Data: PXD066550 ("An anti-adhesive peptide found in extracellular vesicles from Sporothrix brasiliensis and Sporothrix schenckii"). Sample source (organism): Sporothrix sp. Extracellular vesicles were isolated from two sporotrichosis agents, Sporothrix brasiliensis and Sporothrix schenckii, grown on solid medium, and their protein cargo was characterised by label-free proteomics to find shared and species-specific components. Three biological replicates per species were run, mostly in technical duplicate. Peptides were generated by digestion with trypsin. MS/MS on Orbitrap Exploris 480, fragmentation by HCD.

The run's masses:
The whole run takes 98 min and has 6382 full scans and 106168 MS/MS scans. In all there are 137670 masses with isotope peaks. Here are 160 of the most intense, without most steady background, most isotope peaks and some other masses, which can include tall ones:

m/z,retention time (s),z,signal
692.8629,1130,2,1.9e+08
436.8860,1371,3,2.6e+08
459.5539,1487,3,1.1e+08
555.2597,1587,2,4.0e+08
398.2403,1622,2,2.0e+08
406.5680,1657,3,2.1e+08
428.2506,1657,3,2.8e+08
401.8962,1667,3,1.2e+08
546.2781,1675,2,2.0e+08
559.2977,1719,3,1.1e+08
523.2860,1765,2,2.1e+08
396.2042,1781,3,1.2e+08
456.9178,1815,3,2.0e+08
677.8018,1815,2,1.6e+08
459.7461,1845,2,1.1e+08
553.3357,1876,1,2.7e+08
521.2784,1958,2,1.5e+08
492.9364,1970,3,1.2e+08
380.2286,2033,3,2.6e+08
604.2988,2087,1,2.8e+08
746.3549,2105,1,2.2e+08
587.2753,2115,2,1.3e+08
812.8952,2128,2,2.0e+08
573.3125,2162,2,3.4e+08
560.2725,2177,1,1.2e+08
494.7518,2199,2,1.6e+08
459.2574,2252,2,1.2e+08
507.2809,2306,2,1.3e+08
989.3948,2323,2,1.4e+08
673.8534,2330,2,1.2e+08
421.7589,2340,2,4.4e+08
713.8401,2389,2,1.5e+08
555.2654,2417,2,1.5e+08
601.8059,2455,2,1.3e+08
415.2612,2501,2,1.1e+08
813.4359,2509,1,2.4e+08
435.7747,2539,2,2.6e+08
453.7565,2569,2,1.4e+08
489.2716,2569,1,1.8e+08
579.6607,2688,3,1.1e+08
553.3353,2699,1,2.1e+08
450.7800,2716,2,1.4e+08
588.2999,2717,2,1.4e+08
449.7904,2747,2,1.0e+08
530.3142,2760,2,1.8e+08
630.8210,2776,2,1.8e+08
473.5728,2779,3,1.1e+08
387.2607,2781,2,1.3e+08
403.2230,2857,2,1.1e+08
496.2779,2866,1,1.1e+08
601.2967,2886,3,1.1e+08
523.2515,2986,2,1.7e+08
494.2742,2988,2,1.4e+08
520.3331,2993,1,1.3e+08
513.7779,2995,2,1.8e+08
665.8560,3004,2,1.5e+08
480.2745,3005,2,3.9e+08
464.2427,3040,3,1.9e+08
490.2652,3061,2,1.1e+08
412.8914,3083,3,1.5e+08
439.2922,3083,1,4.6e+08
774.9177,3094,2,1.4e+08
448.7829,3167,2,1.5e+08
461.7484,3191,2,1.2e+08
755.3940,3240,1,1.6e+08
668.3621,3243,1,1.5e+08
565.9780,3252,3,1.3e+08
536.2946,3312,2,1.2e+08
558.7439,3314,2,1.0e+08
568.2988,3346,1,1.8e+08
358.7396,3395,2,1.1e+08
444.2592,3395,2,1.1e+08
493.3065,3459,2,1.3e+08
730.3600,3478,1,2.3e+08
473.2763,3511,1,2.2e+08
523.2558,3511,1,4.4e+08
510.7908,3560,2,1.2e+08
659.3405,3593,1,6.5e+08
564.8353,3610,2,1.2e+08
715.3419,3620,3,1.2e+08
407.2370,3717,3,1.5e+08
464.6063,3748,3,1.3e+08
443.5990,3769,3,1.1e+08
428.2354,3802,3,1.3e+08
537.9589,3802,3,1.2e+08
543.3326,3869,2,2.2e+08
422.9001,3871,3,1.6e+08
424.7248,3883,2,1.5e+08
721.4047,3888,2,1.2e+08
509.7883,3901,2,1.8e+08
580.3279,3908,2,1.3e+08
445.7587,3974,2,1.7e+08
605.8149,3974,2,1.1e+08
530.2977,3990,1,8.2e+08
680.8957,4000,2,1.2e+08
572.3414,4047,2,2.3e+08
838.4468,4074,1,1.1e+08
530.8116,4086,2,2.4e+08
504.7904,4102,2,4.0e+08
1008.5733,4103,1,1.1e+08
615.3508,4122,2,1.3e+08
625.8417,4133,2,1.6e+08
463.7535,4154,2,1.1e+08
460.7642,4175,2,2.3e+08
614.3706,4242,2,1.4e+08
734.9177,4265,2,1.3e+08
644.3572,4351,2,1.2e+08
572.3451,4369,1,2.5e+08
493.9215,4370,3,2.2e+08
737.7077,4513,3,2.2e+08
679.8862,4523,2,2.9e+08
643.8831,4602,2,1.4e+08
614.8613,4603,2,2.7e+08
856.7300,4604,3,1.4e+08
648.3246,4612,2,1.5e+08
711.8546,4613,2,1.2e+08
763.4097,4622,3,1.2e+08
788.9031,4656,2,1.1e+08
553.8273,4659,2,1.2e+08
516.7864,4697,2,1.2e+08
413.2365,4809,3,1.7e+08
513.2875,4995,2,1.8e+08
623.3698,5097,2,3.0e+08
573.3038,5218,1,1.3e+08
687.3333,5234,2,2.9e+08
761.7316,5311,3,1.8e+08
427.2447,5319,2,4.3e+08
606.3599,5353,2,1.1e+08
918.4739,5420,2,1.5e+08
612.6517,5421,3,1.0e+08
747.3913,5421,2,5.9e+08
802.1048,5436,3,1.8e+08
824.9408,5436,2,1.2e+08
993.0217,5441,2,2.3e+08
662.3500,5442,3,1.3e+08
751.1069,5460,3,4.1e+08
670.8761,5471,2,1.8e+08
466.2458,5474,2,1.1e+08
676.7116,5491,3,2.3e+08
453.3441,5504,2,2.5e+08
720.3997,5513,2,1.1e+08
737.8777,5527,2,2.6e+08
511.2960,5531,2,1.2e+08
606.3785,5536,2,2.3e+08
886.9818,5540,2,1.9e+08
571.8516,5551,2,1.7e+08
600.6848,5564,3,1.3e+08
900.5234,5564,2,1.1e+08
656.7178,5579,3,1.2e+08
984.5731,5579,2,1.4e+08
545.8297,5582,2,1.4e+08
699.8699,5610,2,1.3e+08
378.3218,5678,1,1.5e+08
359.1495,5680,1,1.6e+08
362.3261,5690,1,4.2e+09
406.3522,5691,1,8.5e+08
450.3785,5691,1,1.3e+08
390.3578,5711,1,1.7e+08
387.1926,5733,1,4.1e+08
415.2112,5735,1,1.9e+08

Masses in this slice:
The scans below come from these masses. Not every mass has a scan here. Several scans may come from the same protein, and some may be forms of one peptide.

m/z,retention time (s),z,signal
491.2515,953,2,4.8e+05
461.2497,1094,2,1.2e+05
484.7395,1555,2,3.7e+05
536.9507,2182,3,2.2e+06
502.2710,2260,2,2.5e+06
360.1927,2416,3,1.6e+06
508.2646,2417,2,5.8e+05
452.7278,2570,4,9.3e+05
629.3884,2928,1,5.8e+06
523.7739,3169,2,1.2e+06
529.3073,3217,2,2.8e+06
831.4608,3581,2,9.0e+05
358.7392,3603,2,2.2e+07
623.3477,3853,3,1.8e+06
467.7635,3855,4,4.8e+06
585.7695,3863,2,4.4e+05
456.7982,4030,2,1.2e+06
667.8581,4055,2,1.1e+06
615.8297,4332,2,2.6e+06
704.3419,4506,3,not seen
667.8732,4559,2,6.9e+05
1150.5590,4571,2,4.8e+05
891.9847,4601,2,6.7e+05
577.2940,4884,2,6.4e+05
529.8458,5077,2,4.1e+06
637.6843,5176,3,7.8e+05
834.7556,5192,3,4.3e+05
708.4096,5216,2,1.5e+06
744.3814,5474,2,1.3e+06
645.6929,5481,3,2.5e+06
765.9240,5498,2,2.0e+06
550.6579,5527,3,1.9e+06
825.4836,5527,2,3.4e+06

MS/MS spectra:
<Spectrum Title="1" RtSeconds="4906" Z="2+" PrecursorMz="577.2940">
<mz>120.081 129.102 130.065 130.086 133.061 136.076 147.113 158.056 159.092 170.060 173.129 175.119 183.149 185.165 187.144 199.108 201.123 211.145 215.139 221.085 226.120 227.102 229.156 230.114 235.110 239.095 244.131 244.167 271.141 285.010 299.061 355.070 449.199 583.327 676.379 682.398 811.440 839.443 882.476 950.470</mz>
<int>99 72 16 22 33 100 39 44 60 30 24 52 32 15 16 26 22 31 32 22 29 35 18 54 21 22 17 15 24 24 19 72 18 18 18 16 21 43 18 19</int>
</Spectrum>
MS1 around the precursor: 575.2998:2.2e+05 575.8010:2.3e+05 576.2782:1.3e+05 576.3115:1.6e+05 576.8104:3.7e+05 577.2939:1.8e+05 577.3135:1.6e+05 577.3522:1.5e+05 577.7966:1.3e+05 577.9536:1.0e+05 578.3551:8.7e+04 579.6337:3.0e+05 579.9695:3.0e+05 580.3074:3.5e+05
ID: WQYSFPGLR - fairly high
Peak annotations: imm F 120.081, imm Y 136.076, imm W 159.092, y1+ 175.119, y6+ 676.379, y7+ 839.443, y8-NH3+ 950.470

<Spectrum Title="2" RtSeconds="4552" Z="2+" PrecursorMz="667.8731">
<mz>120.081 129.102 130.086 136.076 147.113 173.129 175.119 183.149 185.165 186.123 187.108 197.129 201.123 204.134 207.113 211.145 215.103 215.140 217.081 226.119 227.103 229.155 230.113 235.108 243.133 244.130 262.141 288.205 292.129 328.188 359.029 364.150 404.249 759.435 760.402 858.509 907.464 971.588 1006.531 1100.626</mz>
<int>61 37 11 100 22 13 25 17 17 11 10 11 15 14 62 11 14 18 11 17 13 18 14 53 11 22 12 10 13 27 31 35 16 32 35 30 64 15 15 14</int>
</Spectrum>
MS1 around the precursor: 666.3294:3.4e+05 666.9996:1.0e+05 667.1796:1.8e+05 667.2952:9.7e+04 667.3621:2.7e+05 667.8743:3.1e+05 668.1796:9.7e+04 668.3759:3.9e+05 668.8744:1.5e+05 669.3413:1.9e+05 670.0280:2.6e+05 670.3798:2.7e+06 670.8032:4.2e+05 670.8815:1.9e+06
ID: YAELVNLQSLGK - high
Peak annotations: y1-H2O+ 129.102, y1-NH3+ 130.086, imm Y 136.076, y1+ 147.113, internal SL-CO 173.129, y2-H2O+ 186.123, y2-NH3+ 187.108, internal SL 201.123, y2+ 204.134, a2+ 207.113, internal EL-CO 215.140, b2+ 235.108, internal EL 243.133, b3+ 364.150, y4+ 404.249, y7+ 759.435, y8+ 858.509, y9+ 971.588, y10+ 1100.626

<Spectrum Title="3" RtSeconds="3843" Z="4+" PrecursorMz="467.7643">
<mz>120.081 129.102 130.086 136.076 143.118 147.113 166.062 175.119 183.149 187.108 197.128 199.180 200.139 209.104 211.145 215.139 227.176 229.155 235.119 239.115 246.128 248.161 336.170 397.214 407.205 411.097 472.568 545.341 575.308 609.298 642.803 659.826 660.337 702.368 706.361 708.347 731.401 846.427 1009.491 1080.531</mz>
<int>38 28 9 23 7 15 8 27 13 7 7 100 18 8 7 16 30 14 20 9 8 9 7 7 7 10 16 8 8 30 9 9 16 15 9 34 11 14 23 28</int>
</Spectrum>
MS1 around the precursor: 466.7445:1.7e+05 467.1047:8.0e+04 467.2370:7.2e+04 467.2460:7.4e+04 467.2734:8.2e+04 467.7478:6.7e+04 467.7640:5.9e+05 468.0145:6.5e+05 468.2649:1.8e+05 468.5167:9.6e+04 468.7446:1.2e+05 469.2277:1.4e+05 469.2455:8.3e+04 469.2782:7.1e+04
ID: LLIIPTHAYDADEIKR - high
Peak annotations: imm Y 136.076, y1+ 175.119, internal IP-CO 183.149, a2+ 199.180, y3-NH3++ 200.139, internal HA 209.104, internal IP 211.145, b2+ 227.176, internal TH 239.115, internal PTHA 407.205, y12+++ 472.568, y4+ 545.341, y10++ 609.298, y11++ 659.826, y12++ 708.347, y6+ 731.401, y7+ 846.427, y8+ 1009.491, y9+ 1080.531

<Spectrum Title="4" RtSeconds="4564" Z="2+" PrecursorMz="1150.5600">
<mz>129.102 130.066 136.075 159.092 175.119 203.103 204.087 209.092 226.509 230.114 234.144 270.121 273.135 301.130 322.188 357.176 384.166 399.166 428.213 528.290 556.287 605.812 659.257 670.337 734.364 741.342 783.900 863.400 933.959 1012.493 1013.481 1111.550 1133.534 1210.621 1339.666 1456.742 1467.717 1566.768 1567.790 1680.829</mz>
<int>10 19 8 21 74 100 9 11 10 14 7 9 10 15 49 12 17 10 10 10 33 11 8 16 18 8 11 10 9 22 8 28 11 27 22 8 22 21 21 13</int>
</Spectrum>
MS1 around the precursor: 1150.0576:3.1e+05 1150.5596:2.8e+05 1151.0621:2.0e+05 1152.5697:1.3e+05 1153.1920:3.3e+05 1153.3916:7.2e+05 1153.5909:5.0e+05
ID: IGFTHPSSGQVVEQVNWTEPS picked at isotope +1 - high
Peak annotations: imm W 159.092, y2+ 203.103, internal NW-CO 273.135, internal NW 301.130, internal VEQ 357.176, a5+ 528.290, b5+ 556.287, b12++ 605.812, b13++ 670.337, b14++ 734.364, b15++ 783.900, b17++ 933.959, b10+ 1012.493, b11+ 1111.550, b12+ 1210.621, b13+ 1339.666, b14+ 1467.717, b15+ 1566.768, b16+ 1680.829

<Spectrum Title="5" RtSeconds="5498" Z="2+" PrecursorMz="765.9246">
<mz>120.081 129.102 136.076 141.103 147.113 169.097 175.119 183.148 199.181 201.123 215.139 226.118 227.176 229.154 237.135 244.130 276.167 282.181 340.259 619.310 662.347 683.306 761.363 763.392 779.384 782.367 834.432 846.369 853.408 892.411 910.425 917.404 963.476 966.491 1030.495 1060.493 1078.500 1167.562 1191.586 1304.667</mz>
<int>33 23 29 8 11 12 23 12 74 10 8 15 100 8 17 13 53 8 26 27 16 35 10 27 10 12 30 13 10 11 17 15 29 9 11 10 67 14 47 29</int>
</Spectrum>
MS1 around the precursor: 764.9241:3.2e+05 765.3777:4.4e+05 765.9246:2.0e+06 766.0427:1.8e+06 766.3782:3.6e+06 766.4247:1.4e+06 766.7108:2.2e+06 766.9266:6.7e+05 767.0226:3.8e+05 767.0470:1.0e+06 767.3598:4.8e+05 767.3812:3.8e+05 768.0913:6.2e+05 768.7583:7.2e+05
ID: ILLLDEATSALDTR - high
Peak annotations: y1+ 175.119, a2+ 199.181, b2+ 227.176, y2+ 276.167, b3+ 340.259, y6+ 662.347, y7+ 763.392, y8+ 834.432, y9+ 963.476, y10-H2O+ 1060.493, y10+ 1078.500, y11+ 1191.586, y12+ 1304.667

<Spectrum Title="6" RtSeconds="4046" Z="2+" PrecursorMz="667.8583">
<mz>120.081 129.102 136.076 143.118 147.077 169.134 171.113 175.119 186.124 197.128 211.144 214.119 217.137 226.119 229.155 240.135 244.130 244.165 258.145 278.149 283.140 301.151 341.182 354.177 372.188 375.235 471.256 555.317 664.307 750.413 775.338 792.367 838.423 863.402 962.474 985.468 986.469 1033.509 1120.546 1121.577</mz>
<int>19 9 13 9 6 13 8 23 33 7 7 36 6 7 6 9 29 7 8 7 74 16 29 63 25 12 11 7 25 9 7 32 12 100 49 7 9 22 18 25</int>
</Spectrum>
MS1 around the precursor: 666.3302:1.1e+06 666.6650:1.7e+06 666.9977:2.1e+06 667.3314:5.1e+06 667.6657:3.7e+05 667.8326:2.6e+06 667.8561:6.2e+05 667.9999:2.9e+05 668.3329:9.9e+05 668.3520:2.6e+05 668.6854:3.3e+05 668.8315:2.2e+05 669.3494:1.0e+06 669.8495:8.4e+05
ID: NVGNSILYEAVR - fairly high
Peak annotations: imm Y 136.076, y1+ 175.119, a2+ 186.124, b2+ 214.119, y6+ 750.413, y10+ 1121.577

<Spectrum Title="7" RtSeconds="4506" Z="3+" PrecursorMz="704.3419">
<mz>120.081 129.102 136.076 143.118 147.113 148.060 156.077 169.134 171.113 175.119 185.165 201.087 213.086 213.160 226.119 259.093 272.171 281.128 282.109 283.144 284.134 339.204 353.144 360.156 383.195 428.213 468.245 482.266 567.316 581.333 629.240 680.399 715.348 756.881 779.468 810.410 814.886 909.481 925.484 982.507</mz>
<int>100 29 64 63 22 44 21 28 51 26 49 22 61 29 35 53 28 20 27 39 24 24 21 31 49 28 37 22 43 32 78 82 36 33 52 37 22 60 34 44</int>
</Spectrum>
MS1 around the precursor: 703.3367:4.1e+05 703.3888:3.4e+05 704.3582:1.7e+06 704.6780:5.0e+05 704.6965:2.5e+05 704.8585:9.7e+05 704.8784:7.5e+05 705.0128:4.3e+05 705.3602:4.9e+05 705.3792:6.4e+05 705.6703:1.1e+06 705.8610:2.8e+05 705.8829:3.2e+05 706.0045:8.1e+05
ID: FYNPVQGTVYLDDHDISK - low
Peak annotations: imm F 120.081, y1-H2O+ 129.102, imm Y 136.076, y1+ 147.113, a2+ 283.144

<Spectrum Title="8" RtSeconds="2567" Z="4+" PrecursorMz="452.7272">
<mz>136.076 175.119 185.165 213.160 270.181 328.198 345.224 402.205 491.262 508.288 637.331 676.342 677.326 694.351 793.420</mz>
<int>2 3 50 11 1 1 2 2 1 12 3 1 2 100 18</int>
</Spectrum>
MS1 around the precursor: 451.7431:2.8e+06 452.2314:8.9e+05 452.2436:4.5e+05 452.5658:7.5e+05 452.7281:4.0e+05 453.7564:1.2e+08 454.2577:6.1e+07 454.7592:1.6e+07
ID: no peptide assigned

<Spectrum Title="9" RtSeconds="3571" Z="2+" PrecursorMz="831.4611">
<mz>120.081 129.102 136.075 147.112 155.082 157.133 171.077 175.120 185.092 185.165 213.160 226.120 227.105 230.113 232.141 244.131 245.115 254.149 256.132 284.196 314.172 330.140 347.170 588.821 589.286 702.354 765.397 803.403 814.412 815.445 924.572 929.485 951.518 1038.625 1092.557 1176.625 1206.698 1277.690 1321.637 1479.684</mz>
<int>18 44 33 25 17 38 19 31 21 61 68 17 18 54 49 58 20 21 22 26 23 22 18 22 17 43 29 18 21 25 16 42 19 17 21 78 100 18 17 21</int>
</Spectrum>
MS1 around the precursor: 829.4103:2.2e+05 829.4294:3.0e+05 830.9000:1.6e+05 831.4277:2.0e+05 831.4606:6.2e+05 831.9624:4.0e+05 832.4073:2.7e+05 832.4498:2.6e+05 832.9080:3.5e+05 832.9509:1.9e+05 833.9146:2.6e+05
ID: LVATTPELQTYAVQK - fairly high
Peak annotations: y1-H2O+ 129.102, imm Y 136.075, y1+ 147.112, a2+ 185.165, b2+ 213.160, b3+ 284.196, y10++ 588.821, y10+ 1176.625, y11+ 1277.690

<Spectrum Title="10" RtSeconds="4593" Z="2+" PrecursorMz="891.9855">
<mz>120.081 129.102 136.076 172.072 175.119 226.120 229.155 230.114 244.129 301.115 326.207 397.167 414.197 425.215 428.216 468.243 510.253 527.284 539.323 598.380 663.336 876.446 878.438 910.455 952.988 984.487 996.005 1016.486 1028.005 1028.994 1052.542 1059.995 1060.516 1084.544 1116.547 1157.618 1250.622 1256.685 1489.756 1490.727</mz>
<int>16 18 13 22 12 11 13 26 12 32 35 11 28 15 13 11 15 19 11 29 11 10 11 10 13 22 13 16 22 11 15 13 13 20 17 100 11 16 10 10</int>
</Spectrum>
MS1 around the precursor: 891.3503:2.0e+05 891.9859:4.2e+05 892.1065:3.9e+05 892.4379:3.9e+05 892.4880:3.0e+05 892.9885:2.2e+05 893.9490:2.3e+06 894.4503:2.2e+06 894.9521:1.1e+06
ID: NGELLVPAINVNDSVTK - fairly high
Peak annotations: y1-H2O+ 129.102, b2+ 172.072, b3+ 301.115, b4-NH3+ 397.167, b4+ 414.197, b5-NH3+ 510.253, b5+ 527.284, y6+ 663.336, y8+ 876.446, y11+ 1157.618, y12+ 1256.685

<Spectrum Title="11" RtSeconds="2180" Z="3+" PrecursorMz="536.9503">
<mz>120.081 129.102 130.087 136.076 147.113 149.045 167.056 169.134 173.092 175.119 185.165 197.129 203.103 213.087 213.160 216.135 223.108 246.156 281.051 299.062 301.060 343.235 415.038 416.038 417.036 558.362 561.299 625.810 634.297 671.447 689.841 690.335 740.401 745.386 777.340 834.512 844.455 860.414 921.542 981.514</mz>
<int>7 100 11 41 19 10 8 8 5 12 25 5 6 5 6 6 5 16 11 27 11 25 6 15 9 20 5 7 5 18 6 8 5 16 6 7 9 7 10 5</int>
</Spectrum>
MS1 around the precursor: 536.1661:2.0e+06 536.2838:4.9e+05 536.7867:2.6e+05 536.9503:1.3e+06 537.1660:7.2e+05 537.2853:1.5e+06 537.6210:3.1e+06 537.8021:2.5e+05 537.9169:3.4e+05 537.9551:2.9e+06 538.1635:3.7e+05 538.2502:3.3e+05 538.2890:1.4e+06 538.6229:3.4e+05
ID: IVEQGTHNELIEAR - fairly high
Peak annotations: y1+ 175.119, a2+ 185.165, b2+ 213.160, y2+ 246.156, y11-NH3++ 625.810, y12-H2O++ 689.841, y12-NH3++ 690.335, y7+ 844.455, y8+ 981.514

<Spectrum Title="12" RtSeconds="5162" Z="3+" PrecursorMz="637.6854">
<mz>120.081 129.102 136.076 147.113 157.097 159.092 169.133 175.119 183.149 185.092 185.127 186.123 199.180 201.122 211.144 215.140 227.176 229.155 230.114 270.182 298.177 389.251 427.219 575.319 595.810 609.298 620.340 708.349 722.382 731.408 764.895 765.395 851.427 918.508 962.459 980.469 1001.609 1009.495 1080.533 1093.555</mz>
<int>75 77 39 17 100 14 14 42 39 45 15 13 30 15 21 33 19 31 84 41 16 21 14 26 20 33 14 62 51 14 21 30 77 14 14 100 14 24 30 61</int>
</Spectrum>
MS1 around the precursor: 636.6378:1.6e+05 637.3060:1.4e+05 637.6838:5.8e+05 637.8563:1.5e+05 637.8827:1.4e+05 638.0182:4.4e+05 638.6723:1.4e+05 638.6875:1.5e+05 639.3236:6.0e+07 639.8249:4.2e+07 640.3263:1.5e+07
Against scan 3, the neutral mass is about 43.01 Da heavier. Recurring here: scan 3's y1+, y6+, y8+, y9+, y10++ and y12++. Moved by the same mass: that scan's b2+ to 270.182.
ID: (carb)-LLIIPTHAYDADEIKR - fairly high
Peak annotations: a1+ 129.102, imm Y 136.076, b1+ 157.097, y1+ 175.119, b2+ 270.182, y10++ 609.298, y12++ 708.349, y6+ 731.408, y13++ 764.895, y13++ iso1 765.395, y8+ 1009.495, y9+ 1080.533

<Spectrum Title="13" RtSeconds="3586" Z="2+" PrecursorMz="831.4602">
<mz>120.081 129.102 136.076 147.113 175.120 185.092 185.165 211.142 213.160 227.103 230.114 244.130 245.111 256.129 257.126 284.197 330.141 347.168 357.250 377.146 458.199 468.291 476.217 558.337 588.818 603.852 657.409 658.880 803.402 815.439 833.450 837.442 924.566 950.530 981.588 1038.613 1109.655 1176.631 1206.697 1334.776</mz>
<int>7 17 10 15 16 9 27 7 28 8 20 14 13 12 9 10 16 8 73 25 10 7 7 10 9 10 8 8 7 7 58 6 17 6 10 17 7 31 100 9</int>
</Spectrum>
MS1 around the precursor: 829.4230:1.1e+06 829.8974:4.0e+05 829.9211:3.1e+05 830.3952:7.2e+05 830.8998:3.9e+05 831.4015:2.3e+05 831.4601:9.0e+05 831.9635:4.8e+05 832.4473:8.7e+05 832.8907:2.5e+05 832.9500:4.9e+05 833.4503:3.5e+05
The same precursor as scan 9 and at about the same time. The peaks in common include that scan's b2+, b3+, y1+, y10+ and y10++.
ID: LVATTPELQTYAVQK - fairly high
Peak annotations: y1-H2O+ 129.102, imm Y 136.076, y1+ 147.113, a2+ 185.165, b2+ 213.160, b3+ 284.197, b5-H2O+ 468.291, y10++ 588.818, y7+ 837.442, y8+ 950.530, y10+ 1176.631

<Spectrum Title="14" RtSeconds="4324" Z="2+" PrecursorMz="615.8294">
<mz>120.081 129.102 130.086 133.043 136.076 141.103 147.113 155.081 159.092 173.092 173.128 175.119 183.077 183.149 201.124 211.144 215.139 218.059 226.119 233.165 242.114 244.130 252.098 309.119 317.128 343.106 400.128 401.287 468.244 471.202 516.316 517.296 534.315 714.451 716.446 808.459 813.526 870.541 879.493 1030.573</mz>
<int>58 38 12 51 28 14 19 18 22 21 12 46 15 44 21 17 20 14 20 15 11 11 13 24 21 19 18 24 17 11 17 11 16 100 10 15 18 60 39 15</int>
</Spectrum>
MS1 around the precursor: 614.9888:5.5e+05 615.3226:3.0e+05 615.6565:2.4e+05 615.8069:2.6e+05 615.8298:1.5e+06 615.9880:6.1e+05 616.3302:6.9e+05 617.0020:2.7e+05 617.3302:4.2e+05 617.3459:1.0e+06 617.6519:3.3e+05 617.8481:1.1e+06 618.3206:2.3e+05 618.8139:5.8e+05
ID: EAC(cam)GVVVDLIR - high
Peak annotations: imm C(cam) 133.043, a2+ 173.092, y1+ 175.119, b2-H2O+ 183.077, internal C(cam)GV 317.128, b3-H2O+ 343.106, b4-H2O+ 400.128, y3+ 401.287, y4+ 516.316, y6+ 714.451, y7+ 813.526, y8+ 870.541, y9+ 1030.573

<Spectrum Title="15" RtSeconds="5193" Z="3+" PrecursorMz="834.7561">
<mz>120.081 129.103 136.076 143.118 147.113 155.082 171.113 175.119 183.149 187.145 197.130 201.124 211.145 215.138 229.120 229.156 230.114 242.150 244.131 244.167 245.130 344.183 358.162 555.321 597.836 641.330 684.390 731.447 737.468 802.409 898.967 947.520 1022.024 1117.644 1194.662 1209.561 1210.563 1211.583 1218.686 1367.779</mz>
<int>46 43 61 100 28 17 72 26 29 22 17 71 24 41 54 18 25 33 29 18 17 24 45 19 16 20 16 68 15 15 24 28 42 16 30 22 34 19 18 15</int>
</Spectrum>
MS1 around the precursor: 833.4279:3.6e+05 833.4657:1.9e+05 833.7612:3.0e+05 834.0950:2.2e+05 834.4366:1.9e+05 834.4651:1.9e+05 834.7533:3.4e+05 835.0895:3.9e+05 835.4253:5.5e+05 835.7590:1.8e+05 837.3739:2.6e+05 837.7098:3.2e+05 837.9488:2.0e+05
ID: GLASSGYAPEHDVTGITDPFLQVK - fairly high
Peak annotations: imm F 120.081, y1-H2O+ 129.103, imm Y 136.076, a2+ 143.118, y1+ 147.113, b2+ 171.113, y2-NH3+ 229.156, b3+ 242.150, y4++ 244.167, y6+ 731.447, y8+ 947.520, y10+ 1117.644, y11+ 1218.686

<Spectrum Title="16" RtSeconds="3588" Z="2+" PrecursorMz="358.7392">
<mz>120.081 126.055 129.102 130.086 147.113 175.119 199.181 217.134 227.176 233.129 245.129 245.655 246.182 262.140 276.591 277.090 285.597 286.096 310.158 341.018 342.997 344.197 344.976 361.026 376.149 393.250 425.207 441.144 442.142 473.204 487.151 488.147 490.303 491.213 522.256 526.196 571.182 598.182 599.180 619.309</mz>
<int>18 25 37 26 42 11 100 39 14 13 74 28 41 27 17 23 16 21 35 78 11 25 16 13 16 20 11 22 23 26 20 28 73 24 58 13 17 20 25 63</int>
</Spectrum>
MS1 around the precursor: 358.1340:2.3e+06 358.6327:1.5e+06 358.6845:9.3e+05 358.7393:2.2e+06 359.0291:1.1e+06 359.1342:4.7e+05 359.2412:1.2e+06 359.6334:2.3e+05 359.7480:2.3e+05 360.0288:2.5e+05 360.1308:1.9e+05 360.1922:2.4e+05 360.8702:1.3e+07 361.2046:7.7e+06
ID: not identified

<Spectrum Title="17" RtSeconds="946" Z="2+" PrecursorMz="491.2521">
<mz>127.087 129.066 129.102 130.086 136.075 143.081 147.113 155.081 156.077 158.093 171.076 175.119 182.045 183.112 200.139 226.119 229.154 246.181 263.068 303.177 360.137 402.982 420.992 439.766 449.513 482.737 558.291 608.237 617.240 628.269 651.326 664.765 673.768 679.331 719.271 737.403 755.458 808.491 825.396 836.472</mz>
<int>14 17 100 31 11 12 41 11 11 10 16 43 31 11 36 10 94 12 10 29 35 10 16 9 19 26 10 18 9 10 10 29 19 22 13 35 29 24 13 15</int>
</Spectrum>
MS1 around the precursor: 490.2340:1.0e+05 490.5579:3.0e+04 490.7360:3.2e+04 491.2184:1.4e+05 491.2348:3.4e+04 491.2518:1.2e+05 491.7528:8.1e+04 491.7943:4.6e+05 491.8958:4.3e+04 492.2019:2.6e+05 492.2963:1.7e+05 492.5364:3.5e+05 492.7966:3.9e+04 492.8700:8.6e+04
ID: RVYMEQR - fairly high
Peak annotations: imm Y 136.075, y1-NH3+ 158.093, y1+ 175.119, y2+ 303.177, parent-NH3++ 482.737, a5+ 651.326, b5+ 679.331, y6+ 825.396

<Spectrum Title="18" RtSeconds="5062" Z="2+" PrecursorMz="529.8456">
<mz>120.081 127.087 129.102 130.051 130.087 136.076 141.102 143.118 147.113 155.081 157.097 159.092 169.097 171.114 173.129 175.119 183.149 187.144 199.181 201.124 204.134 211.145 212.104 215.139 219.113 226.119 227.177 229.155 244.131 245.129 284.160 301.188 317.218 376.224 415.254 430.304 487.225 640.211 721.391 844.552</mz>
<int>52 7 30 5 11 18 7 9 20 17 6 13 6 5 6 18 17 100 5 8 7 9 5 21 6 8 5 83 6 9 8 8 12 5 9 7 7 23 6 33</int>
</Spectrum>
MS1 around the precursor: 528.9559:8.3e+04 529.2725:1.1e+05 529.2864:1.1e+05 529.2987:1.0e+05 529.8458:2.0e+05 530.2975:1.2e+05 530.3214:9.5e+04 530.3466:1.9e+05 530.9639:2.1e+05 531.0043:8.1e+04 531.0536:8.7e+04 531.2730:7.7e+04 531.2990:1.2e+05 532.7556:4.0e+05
ID: TISTLLIGLK - fairly high
Peak annotations: y1-H2O+ 129.102, y1-NH3+ 130.087, y1+ 147.113, a2+ 187.144, b2+ 215.139, b3-H2O+ 284.160, y3+ 317.218, internal ISTL 415.254, y4+ 430.304, y8+ 844.552

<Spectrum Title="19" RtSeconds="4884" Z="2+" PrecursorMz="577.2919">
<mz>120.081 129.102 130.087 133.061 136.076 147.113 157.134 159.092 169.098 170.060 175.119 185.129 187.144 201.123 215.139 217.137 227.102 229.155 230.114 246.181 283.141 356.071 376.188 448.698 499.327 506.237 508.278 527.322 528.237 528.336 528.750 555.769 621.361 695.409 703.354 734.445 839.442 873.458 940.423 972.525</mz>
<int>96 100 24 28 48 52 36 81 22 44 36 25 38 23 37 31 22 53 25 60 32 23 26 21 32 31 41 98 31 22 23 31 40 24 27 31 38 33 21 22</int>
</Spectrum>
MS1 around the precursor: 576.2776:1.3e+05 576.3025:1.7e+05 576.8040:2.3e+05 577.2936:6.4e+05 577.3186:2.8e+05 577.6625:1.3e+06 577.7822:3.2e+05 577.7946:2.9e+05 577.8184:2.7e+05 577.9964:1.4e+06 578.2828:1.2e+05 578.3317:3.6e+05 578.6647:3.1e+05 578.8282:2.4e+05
ID: WQYSFPGLR - fairly high
Peak annotations: imm F 120.081, imm Y 136.076, imm W 159.092, y1+ 175.119, y7+ 839.442

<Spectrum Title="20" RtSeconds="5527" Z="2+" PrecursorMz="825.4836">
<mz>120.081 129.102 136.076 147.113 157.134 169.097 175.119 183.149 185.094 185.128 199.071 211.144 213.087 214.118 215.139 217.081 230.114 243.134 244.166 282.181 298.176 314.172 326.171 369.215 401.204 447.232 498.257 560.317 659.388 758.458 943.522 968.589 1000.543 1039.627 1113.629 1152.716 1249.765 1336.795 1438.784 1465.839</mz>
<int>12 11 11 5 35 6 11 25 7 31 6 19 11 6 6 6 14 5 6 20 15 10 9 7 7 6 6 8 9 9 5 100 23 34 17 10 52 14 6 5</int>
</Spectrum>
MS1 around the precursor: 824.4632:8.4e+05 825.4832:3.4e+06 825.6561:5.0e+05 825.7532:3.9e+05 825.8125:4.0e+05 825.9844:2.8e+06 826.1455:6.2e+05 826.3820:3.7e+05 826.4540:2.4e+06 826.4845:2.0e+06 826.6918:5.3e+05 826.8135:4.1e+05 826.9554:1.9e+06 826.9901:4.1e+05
ID: ALESPIAPIVVLASNR - high
Peak annotations: a2+ 157.134, internal AP 169.097, y1+ 175.119, internal PI-CO 183.149, internal SP 185.094, b2+ 185.128, internal ES-H2O 199.071, internal PI 211.144, internal LE-CO 215.139, internal ES 217.081, internal LE 243.134, internal PIA 282.181, internal SPI 298.176, b3+ 314.172, internal SPIA 369.215, b4+ 401.204, y4+ 447.232, b5+ 498.257, y5+ 560.317, y6+ 659.388, y7+ 758.458, y9+ 968.589, y10+ 1039.627, y11+ 1152.716, y12+ 1249.765, y13+ 1336.795, y14+ 1465.839
Apparently also in the isolation window: VNPDILGGLVVEVGDR (2+, m/z 826.46): b2+ 214.118, y9+ 943.522, y10+ 1000.543, y11+ 1113.629, y14+ 1438.784

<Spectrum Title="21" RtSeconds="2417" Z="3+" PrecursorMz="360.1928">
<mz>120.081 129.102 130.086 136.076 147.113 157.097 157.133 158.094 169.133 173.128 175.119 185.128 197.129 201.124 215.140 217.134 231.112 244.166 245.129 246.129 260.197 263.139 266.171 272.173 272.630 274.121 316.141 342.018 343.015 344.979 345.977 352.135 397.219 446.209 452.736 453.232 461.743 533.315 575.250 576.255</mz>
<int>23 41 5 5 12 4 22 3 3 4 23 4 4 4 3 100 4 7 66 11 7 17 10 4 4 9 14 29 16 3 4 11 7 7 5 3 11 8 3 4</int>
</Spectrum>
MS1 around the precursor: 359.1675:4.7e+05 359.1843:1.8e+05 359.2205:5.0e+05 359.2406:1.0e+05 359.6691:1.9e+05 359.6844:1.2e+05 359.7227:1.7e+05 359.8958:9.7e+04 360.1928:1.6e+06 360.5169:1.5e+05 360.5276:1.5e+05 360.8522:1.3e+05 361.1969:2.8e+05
ID: GVEFDSLRR - fairly high
Peak annotations: imm F 120.081, a2+ 129.102, b2+ 157.097, y1-NH3+ 158.094, y1+ 175.119, y4++ 266.171, y6++ 397.219, y7-NH3++ 453.232, y7++ 461.743

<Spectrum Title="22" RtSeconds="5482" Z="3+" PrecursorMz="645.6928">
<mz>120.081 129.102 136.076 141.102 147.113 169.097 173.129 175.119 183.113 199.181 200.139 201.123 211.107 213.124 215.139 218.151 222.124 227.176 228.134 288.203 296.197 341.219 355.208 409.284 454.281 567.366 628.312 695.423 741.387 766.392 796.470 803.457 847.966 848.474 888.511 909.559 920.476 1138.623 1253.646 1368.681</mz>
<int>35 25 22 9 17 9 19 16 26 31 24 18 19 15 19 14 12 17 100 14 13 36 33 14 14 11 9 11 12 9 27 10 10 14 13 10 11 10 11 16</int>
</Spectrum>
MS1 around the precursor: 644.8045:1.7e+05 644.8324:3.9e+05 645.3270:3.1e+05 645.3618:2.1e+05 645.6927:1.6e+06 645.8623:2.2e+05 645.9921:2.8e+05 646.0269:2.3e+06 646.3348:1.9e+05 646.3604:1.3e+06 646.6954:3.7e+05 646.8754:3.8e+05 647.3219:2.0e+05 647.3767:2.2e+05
ID: LNLILDDGGDLTQLVHAK - high
Peak annotations: y1-H2O+ 129.102, y1+ 147.113, internal LI-CO 199.181, a2+ 200.139, y2-NH3+ 201.123, b2-NH3+ 211.107, internal LT 215.139, y2+ 218.151, internal LI 227.176, b2+ 228.134, b3+ 341.219, y3+ 355.208, y4+ 454.281, y5+ 567.366, y6+ 695.423, y14++ 741.387, y7+ 796.470, y8+ 909.559, y11+ 1138.623, y12+ 1253.646

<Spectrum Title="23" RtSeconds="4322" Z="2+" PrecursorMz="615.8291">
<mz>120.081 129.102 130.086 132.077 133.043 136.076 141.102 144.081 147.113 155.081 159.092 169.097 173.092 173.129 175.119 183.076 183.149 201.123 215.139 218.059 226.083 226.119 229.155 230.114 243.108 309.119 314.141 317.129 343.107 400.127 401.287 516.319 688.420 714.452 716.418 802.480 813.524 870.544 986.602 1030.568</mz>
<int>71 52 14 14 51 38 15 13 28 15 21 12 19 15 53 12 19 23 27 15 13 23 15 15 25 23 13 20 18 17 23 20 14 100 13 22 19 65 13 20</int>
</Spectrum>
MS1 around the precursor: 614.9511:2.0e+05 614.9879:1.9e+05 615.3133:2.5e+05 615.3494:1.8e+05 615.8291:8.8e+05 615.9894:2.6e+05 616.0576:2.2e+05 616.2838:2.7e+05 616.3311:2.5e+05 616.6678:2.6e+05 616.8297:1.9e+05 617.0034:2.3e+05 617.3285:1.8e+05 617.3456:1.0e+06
The same precursor as scan 14 and at about the same time. Shared peaks include scan 14's y1+, y3+, y4+, y6+, y7+, y8+ and y9+.
ID: EAC(cam)GVVVDLIR - high
Peak annotations: imm C(cam) 133.043, a2+ 173.092, y1+ 175.119, b2-H2O+ 183.076, internal C(cam)GV 317.129, b3-H2O+ 343.107, b4-H2O+ 400.127, y3+ 401.287, y4+ 516.319, y6+ 714.452, y7+ 813.524, y8+ 870.544, y9+ 1030.568

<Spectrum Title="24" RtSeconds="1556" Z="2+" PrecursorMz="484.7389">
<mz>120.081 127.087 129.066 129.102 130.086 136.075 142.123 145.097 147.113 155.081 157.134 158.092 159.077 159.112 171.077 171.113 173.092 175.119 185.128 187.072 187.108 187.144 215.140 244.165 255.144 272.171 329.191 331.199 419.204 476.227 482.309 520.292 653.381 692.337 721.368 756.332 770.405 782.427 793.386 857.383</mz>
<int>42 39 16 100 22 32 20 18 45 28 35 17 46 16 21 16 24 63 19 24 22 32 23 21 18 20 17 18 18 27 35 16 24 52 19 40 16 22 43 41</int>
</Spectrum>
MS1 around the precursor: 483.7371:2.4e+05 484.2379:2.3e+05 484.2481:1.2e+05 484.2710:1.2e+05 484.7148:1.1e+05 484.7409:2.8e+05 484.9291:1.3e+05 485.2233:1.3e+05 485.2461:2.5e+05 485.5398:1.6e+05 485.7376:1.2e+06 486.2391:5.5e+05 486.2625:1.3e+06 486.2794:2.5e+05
ID: RFDNNFR - medium
Peak annotations: imm F 120.081, y1-NH3+ 158.092, y1+ 175.119, b3+ 419.204, parent-NH3++ 476.227

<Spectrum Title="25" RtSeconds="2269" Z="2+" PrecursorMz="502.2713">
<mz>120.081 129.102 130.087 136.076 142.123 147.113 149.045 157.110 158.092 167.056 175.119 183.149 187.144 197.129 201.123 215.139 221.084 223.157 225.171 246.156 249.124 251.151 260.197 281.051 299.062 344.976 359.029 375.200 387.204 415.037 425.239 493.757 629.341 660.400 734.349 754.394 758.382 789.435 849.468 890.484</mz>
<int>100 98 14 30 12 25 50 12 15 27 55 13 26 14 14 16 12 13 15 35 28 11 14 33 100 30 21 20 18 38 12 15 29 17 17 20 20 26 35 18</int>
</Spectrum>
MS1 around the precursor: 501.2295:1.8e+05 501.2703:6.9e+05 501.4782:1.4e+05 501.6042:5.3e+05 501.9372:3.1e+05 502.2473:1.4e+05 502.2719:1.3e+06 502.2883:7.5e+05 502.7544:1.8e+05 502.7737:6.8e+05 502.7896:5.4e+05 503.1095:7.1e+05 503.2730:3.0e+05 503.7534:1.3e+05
ID: RLPFDEAR - high
Peak annotations: imm F 120.081, y1-H2O+ 157.110, y1-NH3+ 158.092, y1+ 175.119, y2+ 246.156, y3+ 375.200, parent-NH3++ 493.757, b5+ 629.341, y6+ 734.349, b6+ 758.382

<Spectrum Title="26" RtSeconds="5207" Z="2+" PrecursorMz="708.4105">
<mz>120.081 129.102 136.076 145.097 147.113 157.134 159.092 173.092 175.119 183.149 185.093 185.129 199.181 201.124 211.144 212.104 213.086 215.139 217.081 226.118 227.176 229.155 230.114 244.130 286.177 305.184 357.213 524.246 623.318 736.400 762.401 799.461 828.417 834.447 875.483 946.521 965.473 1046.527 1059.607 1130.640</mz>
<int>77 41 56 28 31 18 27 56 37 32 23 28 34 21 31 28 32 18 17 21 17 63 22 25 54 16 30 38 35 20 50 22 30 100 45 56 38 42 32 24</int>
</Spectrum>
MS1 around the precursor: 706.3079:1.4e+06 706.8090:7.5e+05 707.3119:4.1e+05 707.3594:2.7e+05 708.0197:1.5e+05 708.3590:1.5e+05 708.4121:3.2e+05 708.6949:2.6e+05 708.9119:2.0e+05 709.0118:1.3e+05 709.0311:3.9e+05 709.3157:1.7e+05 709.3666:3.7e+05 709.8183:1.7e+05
ID: TALALAISQELGTK - high
Peak annotations: y1-H2O+ 129.102, a2+ 145.097, y1+ 147.113, b2+ 173.092, b3+ 286.177, y3+ 305.184, b4+ 357.213, y7+ 762.401, y8+ 875.483, y9+ 946.521, y10+ 1059.607, y11+ 1130.640

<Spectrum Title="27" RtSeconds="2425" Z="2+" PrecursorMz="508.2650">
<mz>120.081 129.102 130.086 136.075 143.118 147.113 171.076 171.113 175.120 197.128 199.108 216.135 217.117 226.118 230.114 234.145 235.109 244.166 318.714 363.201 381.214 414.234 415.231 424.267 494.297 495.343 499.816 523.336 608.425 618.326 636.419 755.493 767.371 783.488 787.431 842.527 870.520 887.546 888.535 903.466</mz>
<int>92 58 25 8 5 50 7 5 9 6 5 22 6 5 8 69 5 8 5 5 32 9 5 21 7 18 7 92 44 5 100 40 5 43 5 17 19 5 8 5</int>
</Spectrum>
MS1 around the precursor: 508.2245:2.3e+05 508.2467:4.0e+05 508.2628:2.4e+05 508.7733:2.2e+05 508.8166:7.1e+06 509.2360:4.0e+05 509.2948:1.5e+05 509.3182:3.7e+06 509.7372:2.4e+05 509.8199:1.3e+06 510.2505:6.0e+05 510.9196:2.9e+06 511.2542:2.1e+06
ID: EWTAIGNPK - low
Peak annotations: y1-H2O+ 129.102, y1-NH3+ 130.086, y1+ 147.113, y2+ 244.166, y4+ 415.231

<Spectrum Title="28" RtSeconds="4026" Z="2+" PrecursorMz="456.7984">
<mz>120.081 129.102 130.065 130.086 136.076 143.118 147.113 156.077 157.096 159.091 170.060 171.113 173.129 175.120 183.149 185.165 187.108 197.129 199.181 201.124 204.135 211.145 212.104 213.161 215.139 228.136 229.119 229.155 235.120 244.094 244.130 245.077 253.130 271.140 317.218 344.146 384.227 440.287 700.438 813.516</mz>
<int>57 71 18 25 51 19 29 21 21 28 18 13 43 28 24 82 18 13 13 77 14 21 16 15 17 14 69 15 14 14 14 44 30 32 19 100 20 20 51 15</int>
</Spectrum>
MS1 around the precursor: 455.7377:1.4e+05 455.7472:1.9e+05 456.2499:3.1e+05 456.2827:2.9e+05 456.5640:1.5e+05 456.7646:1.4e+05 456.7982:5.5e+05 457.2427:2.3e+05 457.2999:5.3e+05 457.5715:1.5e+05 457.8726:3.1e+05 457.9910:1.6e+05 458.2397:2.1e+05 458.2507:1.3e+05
ID: VLGVNILGK - high
Peak annotations: y1-H2O+ 129.102, y1-NH3+ 130.086, y1+ 147.113, a2+ 185.165, y2-NH3+ 187.108, y2+ 204.135, b2+ 213.161, internal GVN 271.140, y3+ 317.218, internal LGVN 384.227, internal VNIL 440.287, y7+ 700.438, y8+ 813.516

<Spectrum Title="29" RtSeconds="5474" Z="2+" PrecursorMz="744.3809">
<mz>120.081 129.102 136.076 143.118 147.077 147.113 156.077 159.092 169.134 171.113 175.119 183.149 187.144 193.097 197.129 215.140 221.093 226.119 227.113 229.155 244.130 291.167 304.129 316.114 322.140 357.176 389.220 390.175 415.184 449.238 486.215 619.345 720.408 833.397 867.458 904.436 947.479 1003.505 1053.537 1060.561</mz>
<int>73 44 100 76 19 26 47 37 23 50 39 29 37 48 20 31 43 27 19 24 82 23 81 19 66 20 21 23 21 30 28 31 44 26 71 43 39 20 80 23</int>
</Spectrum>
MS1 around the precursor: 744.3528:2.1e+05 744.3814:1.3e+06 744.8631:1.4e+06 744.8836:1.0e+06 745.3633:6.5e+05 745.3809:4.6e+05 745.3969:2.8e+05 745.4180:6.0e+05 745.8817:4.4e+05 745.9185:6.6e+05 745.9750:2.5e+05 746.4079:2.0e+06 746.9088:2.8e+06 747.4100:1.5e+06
ID: GYTIWFTGLSASGK - high
Peak annotations: imm F 120.081, y1-H2O+ 129.102, imm Y 136.076, internal GL-CO 143.118, y1+ 147.113, imm W 159.092, internal GL 171.113, internal TI-CO 187.144, a2+ 193.097, internal TI-H2O 197.129, internal TI 215.140, b2+ 221.093, y3+ 291.167, b3-H2O+ 304.129, b3+ 322.140, y5+ 449.238, y7+ 619.345, y9+ 867.458, y10+ 1053.537

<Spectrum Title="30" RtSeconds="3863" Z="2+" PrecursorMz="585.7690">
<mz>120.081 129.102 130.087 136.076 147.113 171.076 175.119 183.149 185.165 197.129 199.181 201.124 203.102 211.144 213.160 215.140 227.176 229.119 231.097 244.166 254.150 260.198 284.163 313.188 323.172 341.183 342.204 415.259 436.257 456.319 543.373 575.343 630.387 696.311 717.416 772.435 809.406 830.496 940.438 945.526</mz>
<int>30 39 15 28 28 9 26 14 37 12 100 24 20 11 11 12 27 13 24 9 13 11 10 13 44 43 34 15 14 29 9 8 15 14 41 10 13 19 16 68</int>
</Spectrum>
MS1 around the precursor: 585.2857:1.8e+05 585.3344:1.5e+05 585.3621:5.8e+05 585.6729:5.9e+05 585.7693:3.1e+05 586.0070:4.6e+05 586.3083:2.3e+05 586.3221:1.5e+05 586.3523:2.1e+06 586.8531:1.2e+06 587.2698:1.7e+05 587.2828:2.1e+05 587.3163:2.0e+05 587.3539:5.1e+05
ID: TEMLMENFR - medium
Peak annotations: imm F 120.081, y1+ 175.119, a2+ 203.102, b2+ 231.097, y5+ 696.311, y7+ 940.438

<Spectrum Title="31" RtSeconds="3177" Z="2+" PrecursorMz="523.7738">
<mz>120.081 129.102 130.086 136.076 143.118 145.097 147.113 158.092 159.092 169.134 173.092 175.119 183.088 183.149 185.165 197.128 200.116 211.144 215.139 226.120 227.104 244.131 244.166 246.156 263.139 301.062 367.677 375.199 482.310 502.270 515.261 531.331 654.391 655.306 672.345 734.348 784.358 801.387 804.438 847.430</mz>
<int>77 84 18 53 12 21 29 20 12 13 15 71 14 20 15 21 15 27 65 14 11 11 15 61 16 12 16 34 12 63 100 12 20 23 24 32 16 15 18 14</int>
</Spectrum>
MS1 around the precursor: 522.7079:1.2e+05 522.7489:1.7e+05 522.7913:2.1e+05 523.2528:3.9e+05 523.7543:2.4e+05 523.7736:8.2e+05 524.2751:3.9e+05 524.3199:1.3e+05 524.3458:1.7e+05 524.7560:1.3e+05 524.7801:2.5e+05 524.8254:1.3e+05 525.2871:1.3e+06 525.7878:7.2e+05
Compared with scan 25, this peptide measures about 43.01 Da heavier. Recurring here: that scan's y1+, y2+, y3+ and y6+. Moved by the same mass: that scan's b5+ to 672.345, b6+ to 801.387.
ID: (carb)-RLPFDEAR - fairly high
Peak annotations: imm F 120.081, y1-NH3+ 158.092, y1+ 175.119, internal LP-CO 183.149, b1+ 200.116, internal LP 211.144, y2+ 246.156, y6++ 367.677, y3+ 375.199, parent-NH3++ 515.261, b5+ 672.345, y6+ 734.348, b6-NH3+ 784.358, b6+ 801.387, y7+ 847.430

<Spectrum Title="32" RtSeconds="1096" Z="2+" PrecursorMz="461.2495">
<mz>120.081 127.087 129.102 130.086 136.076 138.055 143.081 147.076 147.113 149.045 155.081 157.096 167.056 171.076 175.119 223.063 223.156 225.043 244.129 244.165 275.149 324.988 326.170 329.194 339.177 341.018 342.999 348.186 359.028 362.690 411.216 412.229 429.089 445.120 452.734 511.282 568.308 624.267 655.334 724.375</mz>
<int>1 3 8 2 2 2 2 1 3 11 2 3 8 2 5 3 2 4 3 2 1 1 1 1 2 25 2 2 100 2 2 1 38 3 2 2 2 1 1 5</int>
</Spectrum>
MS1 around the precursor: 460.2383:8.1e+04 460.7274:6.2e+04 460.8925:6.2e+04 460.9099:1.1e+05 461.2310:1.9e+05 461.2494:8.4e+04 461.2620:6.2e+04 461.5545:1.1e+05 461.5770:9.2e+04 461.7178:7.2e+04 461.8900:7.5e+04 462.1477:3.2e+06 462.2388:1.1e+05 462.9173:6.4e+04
ID: unknown

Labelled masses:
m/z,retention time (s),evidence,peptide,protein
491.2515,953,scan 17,RVYMEQR,Uncharacterized protein (A0ABP0D373)
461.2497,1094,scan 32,not assigned,-
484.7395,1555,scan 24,RFDNNFR (uncertain),"CBK1, if the peptide is right"
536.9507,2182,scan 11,IVEQGTHNELIEAR,"ATP-binding protein cassette, subfamily B (MDR/TAP), member 1 (A0ABP0BWI7)"
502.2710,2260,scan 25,RLPFDEAR,Uncharacterized protein (A0ABP0D373)
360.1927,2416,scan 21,GVEFDSLRR,CBK1
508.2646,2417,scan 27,EWTAIGNPK (uncertain),"PhoD-like phosphatase domain-containing protein (A0ABP0BZG0), if the peptide is right"
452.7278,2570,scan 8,not assigned,-
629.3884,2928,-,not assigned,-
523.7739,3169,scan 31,(carb)-RLPFDEAR,Uncharacterized protein (A0ABP0D373)
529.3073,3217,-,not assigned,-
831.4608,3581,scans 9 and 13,LVATTPELQTYAVQK,APL4
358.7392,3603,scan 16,not assigned,-
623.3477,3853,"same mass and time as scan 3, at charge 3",LLIIPTHAYDADEIKR,RVB1
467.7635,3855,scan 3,LLIIPTHAYDADEIKR,RVB1
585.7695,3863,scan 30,TEMLMENFR (uncertain),"RVB1, if the peptide is right"
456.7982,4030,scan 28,VLGVNILGK,APL4
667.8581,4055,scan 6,NVGNSILYEAVR,APL4
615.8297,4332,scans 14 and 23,EAC(cam)GVVVDLIR,RVB1
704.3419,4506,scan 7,FYNPVQGTVYLDDHDISK (only a guess),"ATP-binding protein cassette, subfamily B (MDR/TAP), member 1 (A0ABP0BWI7), if the peptide is right"
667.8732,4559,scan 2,YAELVNLQSLGK,"ATP-binding protein cassette, subfamily B (MDR/TAP), member 1 (A0ABP0BWI7)"
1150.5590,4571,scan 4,IGFTHPSSGQVVEQVNWTEPS picked at isotope +1,APL4
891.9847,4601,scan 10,NGELLVPAINVNDSVTK,SAH1
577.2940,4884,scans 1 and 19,WQYSFPGLR,PhoD-like phosphatase domain-containing protein (A0ABP0BZG0)
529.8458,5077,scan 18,TISTLLIGLK,RVB1
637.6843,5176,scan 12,(carb)-LLIIPTHAYDADEIKR,RVB1
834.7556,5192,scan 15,GLASSGYAPEHDVTGITDPFLQVK,APL4
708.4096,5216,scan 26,TALALAISQELGTK,RVB1
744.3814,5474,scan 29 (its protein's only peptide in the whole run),GYTIWFTGLSASGK,MET14 (rests on one peptide)
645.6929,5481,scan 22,LNLILDDGGDLTQLVHAK,a variant or close relative of SAH1
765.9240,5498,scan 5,ILLLDEATSALDTR,"ATP-binding protein cassette, subfamily B (MDR/TAP), member 1 (A0ABP0BWI7)"
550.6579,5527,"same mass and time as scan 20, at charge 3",ALESPIAPIVVLASNR,RVB1
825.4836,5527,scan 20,ALESPIAPIVVLASNR,RVB1

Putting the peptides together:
- Scans 2, 5 and 11: 3 peptides of ATP-binding protein cassette, subfamily B (MDR/TAP), member 1 (SEUCBS140593_005427, A0ABP0BWI7, Sporothrix eucalyptigena). These scans cover residues 610-623, 665-678 and 1381-1392 of its 1394 residues. Scan 7 may belong here too.
- Scans 3, 12, 14, 18, 20, 23 and 26: 5 peptides of RuvB-like helicase (RVB1, A0ABP0AWQ5, Sporothrix eucalyptigena). These scans cover residues 48-58, 78-91, 154-163, 319-334 and 359-374 of its 458 residues. Scan 30 may belong here too.
- Scans 4, 6, 9, 13, 15 and 28: 5 peptides of AP-1 complex subunit gamma (APL4, A0ABP0AYL7, Sporothrix eucalyptigena). These scans cover residues 234-257, 292-303, 316-324, 453-467 and 837-857 of its 857 residues.
- Scans 10 and 22: 2 peptides of Adenosylhomocysteinase (SAH1, A0ABP0CNK4, Sporothrix eucalyptigena) or of its close relatives.
- Scans 17, 25 and 31: 2 peptides of Uncharacterized protein (SEUCBS140593_010084, A0ABP0D373, Sporothrix eucalyptigena). These scans cover residues 105-119 of its 140 residues.